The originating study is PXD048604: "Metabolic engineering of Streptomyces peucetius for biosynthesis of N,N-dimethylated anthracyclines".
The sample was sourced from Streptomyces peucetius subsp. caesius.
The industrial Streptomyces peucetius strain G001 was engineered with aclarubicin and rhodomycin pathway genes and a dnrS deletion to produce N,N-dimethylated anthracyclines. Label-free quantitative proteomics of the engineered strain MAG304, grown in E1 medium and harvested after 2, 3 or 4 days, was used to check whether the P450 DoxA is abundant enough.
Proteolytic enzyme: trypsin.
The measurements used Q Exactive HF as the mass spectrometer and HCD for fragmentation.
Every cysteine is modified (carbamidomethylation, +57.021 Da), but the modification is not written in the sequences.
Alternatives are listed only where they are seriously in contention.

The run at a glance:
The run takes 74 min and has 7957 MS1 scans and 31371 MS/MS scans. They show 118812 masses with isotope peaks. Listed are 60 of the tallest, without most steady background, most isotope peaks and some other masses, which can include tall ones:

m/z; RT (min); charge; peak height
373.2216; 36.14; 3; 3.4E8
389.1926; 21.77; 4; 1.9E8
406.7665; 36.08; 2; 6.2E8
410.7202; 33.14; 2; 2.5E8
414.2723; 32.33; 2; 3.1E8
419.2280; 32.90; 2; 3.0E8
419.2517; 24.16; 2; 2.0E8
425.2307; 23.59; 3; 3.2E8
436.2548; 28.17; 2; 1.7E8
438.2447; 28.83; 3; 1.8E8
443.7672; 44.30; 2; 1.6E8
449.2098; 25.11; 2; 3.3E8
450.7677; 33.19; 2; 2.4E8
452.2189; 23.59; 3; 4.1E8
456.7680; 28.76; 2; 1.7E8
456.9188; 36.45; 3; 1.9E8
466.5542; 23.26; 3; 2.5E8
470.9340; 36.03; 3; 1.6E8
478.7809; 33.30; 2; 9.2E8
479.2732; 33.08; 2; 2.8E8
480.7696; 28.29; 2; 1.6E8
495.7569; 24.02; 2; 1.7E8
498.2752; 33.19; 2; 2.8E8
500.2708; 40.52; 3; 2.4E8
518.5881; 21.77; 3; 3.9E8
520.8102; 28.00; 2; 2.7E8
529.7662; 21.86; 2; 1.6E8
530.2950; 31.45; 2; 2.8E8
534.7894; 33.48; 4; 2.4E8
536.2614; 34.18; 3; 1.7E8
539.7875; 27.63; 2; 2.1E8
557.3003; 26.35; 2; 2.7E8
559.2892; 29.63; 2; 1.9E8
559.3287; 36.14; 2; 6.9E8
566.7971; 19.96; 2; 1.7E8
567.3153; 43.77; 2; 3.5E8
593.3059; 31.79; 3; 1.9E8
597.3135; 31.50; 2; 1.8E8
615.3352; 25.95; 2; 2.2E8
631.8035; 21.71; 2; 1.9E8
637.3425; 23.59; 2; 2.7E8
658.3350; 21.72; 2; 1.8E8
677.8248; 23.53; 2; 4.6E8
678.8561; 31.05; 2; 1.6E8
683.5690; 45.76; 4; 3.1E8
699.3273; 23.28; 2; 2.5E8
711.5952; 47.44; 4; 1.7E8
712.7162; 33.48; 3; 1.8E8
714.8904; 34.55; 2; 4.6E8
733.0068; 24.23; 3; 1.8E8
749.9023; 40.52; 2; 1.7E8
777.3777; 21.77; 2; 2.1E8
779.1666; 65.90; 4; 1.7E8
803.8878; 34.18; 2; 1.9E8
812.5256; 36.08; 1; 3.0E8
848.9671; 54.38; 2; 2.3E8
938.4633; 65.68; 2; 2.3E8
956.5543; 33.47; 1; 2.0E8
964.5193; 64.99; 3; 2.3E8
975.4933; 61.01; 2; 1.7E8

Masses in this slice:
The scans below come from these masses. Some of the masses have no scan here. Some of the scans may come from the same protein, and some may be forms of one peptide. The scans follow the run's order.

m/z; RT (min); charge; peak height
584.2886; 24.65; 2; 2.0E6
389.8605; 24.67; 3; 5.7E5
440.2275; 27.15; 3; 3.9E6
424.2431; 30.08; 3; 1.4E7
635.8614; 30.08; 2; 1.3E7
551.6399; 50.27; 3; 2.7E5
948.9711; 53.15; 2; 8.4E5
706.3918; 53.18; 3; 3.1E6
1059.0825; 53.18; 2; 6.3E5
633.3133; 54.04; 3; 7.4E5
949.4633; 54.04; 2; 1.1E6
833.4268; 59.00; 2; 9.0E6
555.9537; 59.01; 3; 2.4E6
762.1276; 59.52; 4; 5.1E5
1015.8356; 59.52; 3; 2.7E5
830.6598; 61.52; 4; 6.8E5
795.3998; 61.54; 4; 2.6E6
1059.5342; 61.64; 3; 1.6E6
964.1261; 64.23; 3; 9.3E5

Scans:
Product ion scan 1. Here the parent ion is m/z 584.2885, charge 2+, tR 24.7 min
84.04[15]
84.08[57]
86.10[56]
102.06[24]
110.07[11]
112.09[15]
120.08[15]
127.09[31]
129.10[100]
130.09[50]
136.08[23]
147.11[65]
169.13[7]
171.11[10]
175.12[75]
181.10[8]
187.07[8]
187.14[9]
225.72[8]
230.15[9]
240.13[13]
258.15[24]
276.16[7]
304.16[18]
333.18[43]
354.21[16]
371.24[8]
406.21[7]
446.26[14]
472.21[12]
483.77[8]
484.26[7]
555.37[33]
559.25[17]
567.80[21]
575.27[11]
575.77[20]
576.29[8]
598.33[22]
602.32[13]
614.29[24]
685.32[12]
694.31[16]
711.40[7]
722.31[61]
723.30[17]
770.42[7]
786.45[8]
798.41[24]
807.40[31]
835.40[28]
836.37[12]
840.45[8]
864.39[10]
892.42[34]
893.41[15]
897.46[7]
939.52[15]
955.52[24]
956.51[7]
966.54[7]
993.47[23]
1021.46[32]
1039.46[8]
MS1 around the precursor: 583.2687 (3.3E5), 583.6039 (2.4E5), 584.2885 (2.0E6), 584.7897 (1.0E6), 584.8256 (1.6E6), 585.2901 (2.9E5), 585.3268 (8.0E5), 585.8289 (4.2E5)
Fragment assignments: 84.04 imm. E-H2O, 84.08 imm. K-NH3, 86.10 imm. L/I, 102.06 imm. E, 112.09 imm. R-NH3, 129.10 y1-H2O, 130.09 y1-NH3, 136.08 imm. Y, 147.11 y1, 171.11 int(LG), 187.07 int(DA), 258.15 y2-H2O, 276.16 y2, 333.18 y3, 446.26 y4, 472.21 b4, 559.25 b5, 575.27 p-H2O^2, 575.77 p-NH3^2, 694.31 a6, 722.31 b6, 807.40 y7-H2O, 835.40 b7, 892.42 b8, 993.47 y9-H2O, 1021.46 b9
Possible identities:
1. RDAESYLGEK	0.99

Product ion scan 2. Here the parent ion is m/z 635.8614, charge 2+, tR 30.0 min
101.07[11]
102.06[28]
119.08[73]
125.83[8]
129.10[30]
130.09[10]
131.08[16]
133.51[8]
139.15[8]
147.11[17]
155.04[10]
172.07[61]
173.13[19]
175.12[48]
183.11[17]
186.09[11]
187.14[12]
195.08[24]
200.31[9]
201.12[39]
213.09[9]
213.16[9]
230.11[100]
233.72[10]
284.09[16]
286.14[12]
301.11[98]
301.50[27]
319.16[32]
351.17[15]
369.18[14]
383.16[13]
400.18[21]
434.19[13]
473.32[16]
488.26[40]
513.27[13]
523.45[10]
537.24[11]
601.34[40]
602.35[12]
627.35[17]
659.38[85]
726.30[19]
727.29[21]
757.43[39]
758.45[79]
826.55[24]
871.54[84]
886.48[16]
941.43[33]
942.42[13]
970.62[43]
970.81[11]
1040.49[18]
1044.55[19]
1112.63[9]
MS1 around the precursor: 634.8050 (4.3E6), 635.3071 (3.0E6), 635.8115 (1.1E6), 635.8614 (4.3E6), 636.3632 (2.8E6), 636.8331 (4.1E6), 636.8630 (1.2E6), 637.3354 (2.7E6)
Fragment assignments: 102.06 imm. E, 155.04 b2-NH3, 172.07 b2, 175.12 y1, 213.16 int(VL), 284.09 b3-NH3, 286.14 int(GEV), 301.11 b3, 383.16 b4-NH3, 400.18 b4, 473.32 y4, 513.27 b5, 627.35 p-NH3^2, 659.38 y6, 758.45 y7, 871.54 y8
Possible identities:
1. NGEVLVGEVAKR	0.99

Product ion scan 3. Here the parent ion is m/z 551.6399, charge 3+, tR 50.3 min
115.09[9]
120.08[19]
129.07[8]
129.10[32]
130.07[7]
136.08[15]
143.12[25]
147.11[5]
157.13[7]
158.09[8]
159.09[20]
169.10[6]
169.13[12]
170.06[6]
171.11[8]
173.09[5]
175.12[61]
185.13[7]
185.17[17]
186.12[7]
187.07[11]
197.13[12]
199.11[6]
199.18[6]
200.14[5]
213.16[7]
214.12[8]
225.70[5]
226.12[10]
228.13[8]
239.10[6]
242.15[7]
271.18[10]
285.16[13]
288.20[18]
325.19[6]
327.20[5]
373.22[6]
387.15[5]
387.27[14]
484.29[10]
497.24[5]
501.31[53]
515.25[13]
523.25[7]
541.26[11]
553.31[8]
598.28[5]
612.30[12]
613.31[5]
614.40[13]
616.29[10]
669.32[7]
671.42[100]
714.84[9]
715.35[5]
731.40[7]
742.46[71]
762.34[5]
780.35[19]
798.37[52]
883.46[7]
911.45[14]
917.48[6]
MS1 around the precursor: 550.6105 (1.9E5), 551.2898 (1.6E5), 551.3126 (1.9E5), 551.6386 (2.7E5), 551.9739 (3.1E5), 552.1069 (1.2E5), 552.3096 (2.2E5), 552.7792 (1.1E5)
Fragment assignments: 129.07 int(AG), 143.12 int(GL-CO), 157.13 int(IA-CO), 158.09 y1-NH3, 171.11 int(GL), 173.09 int(AT), 175.12 y1, 185.13 int(IA), 185.17 int(VL-CO), 186.12 int(NV-CO), 187.07 int(GE), 200.14 int(LN-CO), 213.16 int(VL), 214.12 int(NV), 228.13 int(LN), 242.15 int(IAG), 271.18 y2-NH3, 285.16 int(GLN), 288.20 y2, 327.20 int(LNV), 387.15 int(EAGE), 387.27 y3, 484.29 y4-NH3, 501.31 y4, 523.25 b5-H2O, 541.26 b5, 612.30 b6, 614.40 y5, 669.32 b7, 671.42 y6, 742.46 y7, 780.35 b8-H2O, 798.37 b8, 883.46 a9, 911.45 b9
Possible identities:
1. [Gln->pyro-Glu]-QATKEAGEIAGLNVLR	0.99

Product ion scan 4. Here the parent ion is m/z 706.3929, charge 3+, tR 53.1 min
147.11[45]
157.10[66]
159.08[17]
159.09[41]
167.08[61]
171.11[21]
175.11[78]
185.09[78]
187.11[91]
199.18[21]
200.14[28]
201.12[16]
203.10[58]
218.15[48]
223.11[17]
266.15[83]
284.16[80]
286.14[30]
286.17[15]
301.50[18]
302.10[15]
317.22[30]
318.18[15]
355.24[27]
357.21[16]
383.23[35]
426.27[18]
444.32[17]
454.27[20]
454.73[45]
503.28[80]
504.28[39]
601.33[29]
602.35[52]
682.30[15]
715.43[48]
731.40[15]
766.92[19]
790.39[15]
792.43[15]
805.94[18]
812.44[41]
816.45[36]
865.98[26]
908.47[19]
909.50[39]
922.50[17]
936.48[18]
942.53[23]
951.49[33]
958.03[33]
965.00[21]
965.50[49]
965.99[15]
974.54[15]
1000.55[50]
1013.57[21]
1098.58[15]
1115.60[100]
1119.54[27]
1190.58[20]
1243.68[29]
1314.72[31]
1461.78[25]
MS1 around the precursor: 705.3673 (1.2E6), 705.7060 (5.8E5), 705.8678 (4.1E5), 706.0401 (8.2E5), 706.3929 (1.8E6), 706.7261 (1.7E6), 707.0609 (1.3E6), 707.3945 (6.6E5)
Fragment assignments: 147.11 y1, 157.10 int(VG), 171.11 int(VA), 175.11 a2, 185.09 b2-H2O, 187.11 int(SV), 200.14 y2-H2O, 201.12 y2-NH3, 203.10 b2, 218.15 y2, 266.15 int(PSV-H2O), 284.16 int(PSV), 286.14 int(TPS), 286.17 int(SVV), 317.22 y3, 318.18 int(VAF), 357.21 int(SVVA), 383.23 int(PSVV), 454.27 int(PSVVA), 503.28 y5, 601.33 int(PSVVAF), 602.35 y6, 715.43 y7, 731.40 y14^2, 766.92 y15^2, 816.45 y16^2, 865.98 y17^2, 909.50 y18^2, 958.03 y19^2, 1000.55 y10, 1098.58 y11-NH3, 1115.60 y11, 1243.68 y12, 1314.72 y13, 1461.78 y14
Possible identities:
1. TTPSVVAFAKN[Deamidated]GEVLVGEVAK	0.99

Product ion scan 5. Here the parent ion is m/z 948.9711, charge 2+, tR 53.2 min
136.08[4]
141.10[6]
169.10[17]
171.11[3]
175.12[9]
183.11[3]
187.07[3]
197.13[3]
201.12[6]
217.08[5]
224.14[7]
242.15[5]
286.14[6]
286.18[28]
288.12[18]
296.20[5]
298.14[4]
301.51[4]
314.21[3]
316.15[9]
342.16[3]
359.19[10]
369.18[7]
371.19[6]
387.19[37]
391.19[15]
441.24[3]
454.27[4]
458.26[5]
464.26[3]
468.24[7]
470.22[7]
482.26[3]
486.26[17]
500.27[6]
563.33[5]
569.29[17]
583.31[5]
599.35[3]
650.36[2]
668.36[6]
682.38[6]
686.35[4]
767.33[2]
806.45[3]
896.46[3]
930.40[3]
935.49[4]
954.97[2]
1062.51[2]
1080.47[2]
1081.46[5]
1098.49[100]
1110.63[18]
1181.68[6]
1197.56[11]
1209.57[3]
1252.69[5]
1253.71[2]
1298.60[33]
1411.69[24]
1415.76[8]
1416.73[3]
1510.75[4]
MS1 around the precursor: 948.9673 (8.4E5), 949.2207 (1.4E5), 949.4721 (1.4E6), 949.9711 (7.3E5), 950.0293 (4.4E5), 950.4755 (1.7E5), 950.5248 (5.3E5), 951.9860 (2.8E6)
Fragment assignments: 136.08 imm. Y, 141.10 int(PA-CO), 169.10 int(PA), 171.11 int(AV), 175.12 y1, 183.11 b2-H2O, 187.07 int(DA), 197.13 int(VP), 201.12 b2, 217.08 int(TD), 286.14 int(DAV), 288.12 int(TDA), 296.20 int(VIT-H2O), 298.14 b3-H2O, 314.21 int(VIT), 316.15 b3, 359.19 a4, 369.18 b4-H2O, 387.19 b4, 391.19 y3, 458.26 a5, 468.24 b5-H2O, 486.26 b5, 599.35 b6, 682.38 b7-H2O, 767.33 y6, 930.40 y7, 1080.47 y9-H2O, 1081.46 y9-NH3, 1098.49 y9, 1197.56 y10, 1298.60 y11, 1411.69 y12, 1510.75 y13
Possible identities:
1. VTDAVITVPAYFNDSER	0.99

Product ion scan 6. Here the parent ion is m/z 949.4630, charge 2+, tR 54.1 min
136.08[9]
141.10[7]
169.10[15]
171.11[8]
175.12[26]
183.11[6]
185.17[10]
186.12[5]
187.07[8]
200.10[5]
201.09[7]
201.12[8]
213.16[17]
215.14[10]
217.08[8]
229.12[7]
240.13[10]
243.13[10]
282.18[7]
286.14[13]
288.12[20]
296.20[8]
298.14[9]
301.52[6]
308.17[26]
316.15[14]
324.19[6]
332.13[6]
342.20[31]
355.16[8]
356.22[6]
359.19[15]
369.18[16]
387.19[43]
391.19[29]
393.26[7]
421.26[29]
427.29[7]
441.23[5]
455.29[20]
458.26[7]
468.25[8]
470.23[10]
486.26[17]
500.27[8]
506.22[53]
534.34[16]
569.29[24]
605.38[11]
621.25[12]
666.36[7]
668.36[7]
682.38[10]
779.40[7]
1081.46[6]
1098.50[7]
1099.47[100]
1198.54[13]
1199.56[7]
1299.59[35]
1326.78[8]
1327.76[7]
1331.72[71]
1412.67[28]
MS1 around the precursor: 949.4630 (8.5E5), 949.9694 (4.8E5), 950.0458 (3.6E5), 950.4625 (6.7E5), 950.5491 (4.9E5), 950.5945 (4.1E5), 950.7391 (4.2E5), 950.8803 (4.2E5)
Against scan 5, the neutral mass is about 0.98 Da heavier. Shared peaks include that scan's b2, b3, b4, b5, y1 and y3. Moved by the same mass: scan 5's y9 to 1099.47, y10 to 1198.54, y11 to 1299.59, y12 to 1412.67.
Fragment assignments: 136.08 imm. Y, 141.10 int(PA-CO), 169.10 int(PA), 171.11 int(AV), 175.12 y1, 183.11 b2-H2O, 185.17 int(VI-CO), 187.07 int(DA), 201.12 b2, 213.16 int(VI), 215.14 int(IT), 217.08 int(TD), 286.14 int(DAV), 288.12 int(TDA), 298.14 b3-H2O, 316.15 b3, 359.19 a4, 369.18 b4-H2O, 387.19 b4, 391.19 y3, 458.26 a5, 468.25 b5-H2O, 486.26 b5, 506.22 y4, 621.25 y5, 682.38 b7-H2O, 1081.46 y9-H2O, 1099.47 y9, 1198.54 y10, 1299.59 y11, 1412.67 y12
Possible identities:
1. VTDAVITVPAYFN[Deamidated]DSER	0.99

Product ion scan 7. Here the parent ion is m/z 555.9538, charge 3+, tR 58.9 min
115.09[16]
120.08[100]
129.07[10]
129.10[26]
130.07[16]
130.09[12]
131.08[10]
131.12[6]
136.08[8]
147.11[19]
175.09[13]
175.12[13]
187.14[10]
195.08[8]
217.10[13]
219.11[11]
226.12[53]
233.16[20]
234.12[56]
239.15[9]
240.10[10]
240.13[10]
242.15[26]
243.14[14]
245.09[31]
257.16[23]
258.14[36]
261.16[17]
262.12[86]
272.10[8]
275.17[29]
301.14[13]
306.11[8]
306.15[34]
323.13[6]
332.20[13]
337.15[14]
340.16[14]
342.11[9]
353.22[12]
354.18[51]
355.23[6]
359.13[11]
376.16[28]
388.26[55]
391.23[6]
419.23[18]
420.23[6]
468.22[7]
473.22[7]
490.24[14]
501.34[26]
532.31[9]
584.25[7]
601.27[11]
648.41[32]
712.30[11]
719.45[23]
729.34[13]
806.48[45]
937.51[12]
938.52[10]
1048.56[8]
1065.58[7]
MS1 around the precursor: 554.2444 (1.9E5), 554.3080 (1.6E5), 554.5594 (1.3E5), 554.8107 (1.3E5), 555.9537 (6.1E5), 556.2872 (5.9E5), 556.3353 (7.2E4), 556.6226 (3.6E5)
Fragment assignments: 120.08 imm. F, 129.10 y1-H2O, 130.09 y1-NH3, 147.11 y1, 219.11 int(AF), 226.12 int(PQ), 233.16 int(FI-CO), 234.12 a2, 242.15 int(LQ), 245.09 b2-NH3, 257.16 y2-H2O, 258.14 y2-NH3, 261.16 int(FI), 262.12 b2, 275.17 y2, 306.15 int(SAF), 332.20 int(AFI), 340.16 int(NPQ), 354.18 int(PQQ), 355.23 int(ILQ), 359.13 b3-NH3, 376.16 b3, 388.26 y3, 419.23 int(SAFI), 468.22 int(NPQQ), 473.22 b4, 501.34 y4, 584.25 b5-NH3, 601.27 b5, 648.41 y5, 712.30 b6-NH3, 719.45 y6, 729.34 b6, 806.48 y7, 937.51 y8, 1048.56 y9-NH3, 1065.58 y9
Possible identities:
1. NFNPQQMSAFILQK	0.99

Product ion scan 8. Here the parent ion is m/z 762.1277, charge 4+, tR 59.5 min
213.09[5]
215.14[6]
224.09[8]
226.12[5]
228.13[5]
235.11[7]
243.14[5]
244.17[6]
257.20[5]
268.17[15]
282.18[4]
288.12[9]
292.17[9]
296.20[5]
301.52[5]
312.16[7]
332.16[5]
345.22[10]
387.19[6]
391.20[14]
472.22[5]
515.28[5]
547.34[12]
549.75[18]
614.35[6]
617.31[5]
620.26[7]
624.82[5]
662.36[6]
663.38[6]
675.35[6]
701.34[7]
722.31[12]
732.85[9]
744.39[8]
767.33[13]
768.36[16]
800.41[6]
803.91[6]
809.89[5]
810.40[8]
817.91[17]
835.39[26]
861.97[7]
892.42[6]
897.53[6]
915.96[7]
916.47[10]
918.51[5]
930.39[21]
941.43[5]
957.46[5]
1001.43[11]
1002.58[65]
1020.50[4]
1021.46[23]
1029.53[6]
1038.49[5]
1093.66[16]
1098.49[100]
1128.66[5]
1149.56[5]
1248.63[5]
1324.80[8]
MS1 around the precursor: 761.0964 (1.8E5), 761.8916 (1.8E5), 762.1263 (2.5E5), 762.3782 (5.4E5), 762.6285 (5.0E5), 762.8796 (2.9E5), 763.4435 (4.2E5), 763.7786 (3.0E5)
Against scan 5, the neutral mass is about 1148.55 Da heavier. Shared peaks include scan 5's y3, y6, y7 and y9.
Fragment assignments: 215.14 int(IT), 235.11 int(AY), 268.17 int(VPA), 288.12 int(AES), 332.16 int(PAY), 387.19 int(VTDA), 391.20 y3, 472.22 b4, 549.75 y9^2, 620.26 y5, 624.82 b11^2, 675.35 b12^2, 722.31 b6, 732.85 b13^2, 767.33 y6, 768.36 b14^2, 817.91 b15^2, 835.39 b7, 892.42 b8, 915.96 b17-H2O^2, 916.47 b17-NH3^2, 930.39 y7, 1001.43 y8, 1021.46 b9, 1098.49 y9, 1149.56 b10, 1248.63 b11
Possible identities:
1. RDAESYLGEKVTDAVITVPAYFNDSER	0.99

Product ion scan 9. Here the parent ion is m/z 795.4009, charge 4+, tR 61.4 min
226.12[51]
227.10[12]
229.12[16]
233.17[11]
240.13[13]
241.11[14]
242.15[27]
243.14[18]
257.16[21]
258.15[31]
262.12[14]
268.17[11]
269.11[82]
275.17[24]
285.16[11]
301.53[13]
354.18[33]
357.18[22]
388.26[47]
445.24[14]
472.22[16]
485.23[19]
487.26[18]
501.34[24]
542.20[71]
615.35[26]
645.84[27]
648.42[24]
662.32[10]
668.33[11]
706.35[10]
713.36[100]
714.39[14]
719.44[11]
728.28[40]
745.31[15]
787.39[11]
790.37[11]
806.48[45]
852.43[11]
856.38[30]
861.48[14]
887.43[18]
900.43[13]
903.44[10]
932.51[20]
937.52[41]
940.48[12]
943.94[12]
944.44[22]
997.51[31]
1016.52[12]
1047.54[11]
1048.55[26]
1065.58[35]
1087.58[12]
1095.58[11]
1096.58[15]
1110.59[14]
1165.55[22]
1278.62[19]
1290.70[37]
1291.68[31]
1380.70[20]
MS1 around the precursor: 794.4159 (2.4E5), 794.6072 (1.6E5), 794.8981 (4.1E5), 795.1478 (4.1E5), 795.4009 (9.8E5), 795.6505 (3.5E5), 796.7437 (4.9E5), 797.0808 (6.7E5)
Fragment assignments: 226.12 int(PQ), 229.12 int(LD), 241.11 a2, 242.15 int(LQ), 243.14 int(IE), 257.16 y2-H2O, 258.15 y2-NH3, 262.12 int(NF), 269.11 b2, 275.17 y2, 354.18 int(PQQ), 388.26 y3, 485.23 b8^2, 501.34 y4, 542.20 b5, 645.84 y11^2, 648.42 y5, 719.44 y6, 728.28 b6, 806.48 y7, 856.38 b7, 937.52 y8, 943.94 b16^2, 944.44 b16^2 isotope, 1048.55 y9-NH3, 1065.58 y9, 1290.70 y11
Possible identities:
1. HMGTDWKIELDGKNFNPQQMSAFILQK isolated at M+2	0.90
2. HMGTDWKIELDGKN[Deamidated]FNPQQMSAFILQK isolated at M+1	0.05
Either deamidation, or the instrument picked a heavier isotope.

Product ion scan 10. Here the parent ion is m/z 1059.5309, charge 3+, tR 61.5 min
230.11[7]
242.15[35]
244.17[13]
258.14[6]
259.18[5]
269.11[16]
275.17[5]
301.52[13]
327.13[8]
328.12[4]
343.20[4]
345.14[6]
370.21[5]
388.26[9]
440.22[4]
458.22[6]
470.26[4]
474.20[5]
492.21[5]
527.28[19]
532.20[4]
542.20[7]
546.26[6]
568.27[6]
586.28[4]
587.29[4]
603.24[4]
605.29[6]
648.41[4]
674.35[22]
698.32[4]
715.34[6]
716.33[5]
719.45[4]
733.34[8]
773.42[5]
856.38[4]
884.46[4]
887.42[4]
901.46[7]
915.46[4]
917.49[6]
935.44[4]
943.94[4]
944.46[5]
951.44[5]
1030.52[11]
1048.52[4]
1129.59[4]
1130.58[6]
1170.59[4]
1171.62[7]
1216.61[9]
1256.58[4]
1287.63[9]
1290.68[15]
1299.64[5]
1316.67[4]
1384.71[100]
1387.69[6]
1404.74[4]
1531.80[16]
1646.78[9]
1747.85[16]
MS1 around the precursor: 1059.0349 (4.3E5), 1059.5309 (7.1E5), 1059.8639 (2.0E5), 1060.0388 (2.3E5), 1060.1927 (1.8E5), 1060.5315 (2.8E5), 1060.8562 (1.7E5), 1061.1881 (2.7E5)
Against scan 7, the neutral mass is about 1510.73 Da heavier. Shared peaks include that scan's y2, y3, y5 and y6.
Fragment assignments: 258.14 y2-NH3, 269.11 b2, 275.17 y2, 388.26 y3, 542.20 b5, 648.41 y5, 719.45 y6, 856.38 b7, 935.44 b16-NH3^2, 943.94 b16^2, 951.44 b8-H2O, 1216.61 y21-NH3^2, 1256.58 b22-NH3^2, 1290.68 y11, 1387.69 y12-NH3, 1404.74 y12
Possible identities:
1. HMGTDWKIELDGKNFNPQQMSAFILQK	0.90
Probably mixed in: GALQTDFPASVEQVFGPEPK, 2+, precursor 1059.03. Ions: 242.15 b3, 244.17 y2, 370.21 b4, 470.26 y4, 527.28 y5, 586.28 b6, 674.35 y6, 773.42 y7, 1030.52 y9, 1129.59 y10, 1384.71 y13, 1747.85 y16

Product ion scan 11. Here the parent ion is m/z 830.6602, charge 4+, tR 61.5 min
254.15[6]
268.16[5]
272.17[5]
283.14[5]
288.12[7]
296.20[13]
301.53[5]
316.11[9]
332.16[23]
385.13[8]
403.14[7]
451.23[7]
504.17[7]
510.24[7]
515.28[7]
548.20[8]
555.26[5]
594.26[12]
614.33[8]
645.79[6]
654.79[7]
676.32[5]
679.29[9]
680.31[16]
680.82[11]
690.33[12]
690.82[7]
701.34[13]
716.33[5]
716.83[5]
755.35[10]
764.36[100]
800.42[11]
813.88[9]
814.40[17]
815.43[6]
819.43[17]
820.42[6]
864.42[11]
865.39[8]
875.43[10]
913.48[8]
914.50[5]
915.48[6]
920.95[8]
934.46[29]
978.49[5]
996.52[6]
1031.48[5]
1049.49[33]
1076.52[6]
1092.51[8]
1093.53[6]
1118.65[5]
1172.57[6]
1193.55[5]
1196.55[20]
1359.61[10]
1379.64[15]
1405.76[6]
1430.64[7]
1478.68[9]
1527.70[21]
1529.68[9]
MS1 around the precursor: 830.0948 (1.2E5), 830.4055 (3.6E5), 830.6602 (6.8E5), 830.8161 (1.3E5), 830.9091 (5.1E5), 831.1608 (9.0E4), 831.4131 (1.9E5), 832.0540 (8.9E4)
Fragment assignments: 268.16 int(VPA), 288.12 a3, 316.11 b3, 332.16 int(PAY), 385.13 b4-H2O, 403.14 b4, 548.20 b5-H2O, 645.79 b12-H2O^2, 654.79 b12^2, 679.29 b6, 680.31 y11^2, 690.33 b13^2, 755.35 y13-H2O^2, 764.36 y13^2, 813.88 y14^2, 819.43 y7, 864.42 y15^2, 920.95 y16^2, 934.46 y8, 1031.48 y9-H2O, 1049.49 y9, 1092.51 b10, 1193.55 b11, 1196.55 y10, 1359.61 y11, 1379.64 b13, 1430.64 y12, 1478.68 b14, 1527.70 y13
Possible identities:
1. DAESYLGEKVTDAVITVPAYFN[Deamidated]DSERQATK isolated at M+1	0.90

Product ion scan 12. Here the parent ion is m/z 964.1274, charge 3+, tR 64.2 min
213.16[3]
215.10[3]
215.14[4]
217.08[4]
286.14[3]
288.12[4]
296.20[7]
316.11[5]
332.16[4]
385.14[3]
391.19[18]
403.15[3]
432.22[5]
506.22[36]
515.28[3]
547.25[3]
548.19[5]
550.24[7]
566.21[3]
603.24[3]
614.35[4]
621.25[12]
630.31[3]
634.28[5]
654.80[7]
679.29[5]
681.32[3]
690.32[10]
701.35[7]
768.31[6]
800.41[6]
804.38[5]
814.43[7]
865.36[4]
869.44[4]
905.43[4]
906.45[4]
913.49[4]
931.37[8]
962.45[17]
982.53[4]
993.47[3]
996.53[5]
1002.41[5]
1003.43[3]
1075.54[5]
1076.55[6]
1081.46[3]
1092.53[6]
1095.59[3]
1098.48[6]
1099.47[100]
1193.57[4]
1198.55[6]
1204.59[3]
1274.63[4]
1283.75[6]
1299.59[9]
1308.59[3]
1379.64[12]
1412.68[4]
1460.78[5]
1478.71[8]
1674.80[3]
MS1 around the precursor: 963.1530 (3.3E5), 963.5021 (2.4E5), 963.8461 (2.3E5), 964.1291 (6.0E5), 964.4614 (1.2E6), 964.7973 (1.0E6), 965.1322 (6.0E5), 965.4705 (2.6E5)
Relative to scan 6, the neutral mass is about 992.45 Da heavier. Shared peaks include scan 6's y3, y4, y5, y9, y10, y11 and y12. Shifted by that mass: that scan's b2 to 1193.57 (b11 here), b3 to 1308.59 (b12 here), b4 to 1379.64 (b13 here), b5 to 1478.71 (b14 here).
Fragment assignments: 213.16 int(VI), 215.14 int(IT), 217.08 int(ES), 286.14 int(DAV), 288.12 a3, 316.11 b3, 332.16 int(PAY), 385.14 b4-H2O, 391.19 y3, 403.15 b4, 506.22 y4, 548.19 b5-H2O, 550.24 y9^2, 566.21 b5, 603.24 y5-H2O, 621.25 y5, 654.80 b12^2, 679.29 b6, 681.32 b13-H2O^2, 690.32 b13^2, 768.31 y6, 865.36 b8, 931.37 y7, 1002.41 y8, 1081.46 y9-H2O, 1092.53 b10, 1099.47 y9, 1193.57 b11, 1198.55 y10, 1299.59 y11, 1308.59 b12, 1379.64 b13, 1412.68 y12, 1478.71 b14, 1674.80 b16-H2O
Possible identities:
1. DAESYLGEKVTDAVITVPAYFN[Deamidated]DSER	0.99

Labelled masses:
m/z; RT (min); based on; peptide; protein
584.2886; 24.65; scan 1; RDAESYLGEK; dnaK
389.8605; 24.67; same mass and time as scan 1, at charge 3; RDAESYLGEK; dnaK
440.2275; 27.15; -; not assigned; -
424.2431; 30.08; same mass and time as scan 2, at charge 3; NGEVLVGEVAKR; dnaK
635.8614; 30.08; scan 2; NGEVLVGEVAKR; dnaK
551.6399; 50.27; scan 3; [Gln->pyro-Glu]-QATKEAGEIAGLNVLR; dnaK
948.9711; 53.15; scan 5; VTDAVITVPAYFNDSER; dnaK
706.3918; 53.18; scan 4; TTPSVVAFAKN[Deamidated]GEVLVGEVAK; dnaK
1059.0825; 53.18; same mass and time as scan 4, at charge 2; TTPSVVAFAKN[Deamidated]GEVLVGEVAK; dnaK
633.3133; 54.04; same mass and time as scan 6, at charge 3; VTDAVITVPAYFN[Deamidated]DSER; dnaK
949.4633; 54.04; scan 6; VTDAVITVPAYFN[Deamidated]DSER; dnaK
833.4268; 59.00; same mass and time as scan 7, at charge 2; NFNPQQMSAFILQK; dnaK
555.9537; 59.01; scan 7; NFNPQQMSAFILQK; dnaK
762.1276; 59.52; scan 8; RDAESYLGEKVTDAVITVPAYFNDSER; dnaK
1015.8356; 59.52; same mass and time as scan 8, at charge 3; RDAESYLGEKVTDAVITVPAYFNDSER; dnaK
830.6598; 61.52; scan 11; DAESYLGEKVTDAVITVPAYFN[Deamidated]DSERQATK isolated at M+1; dnaK
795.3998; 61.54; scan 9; HMGTDWKIELDGKNFNPQQMSAFILQK isolated at M+2; dnaK
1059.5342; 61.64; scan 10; HMGTDWKIELDGKNFNPQQMSAFILQK; dnaK
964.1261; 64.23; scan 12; DAESYLGEKVTDAVITVPAYFN[Deamidated]DSER; dnaK

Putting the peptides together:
- Scans 1, 2, 3, 4, 5, 6, 7, 8, 9, 10, 11 and 12: 10 peptides of Chaperone protein DnaK (dnaK, A0ABY6IB50). These scans cover residues 35-56, 72-98 and 101-143 of its 613 residues.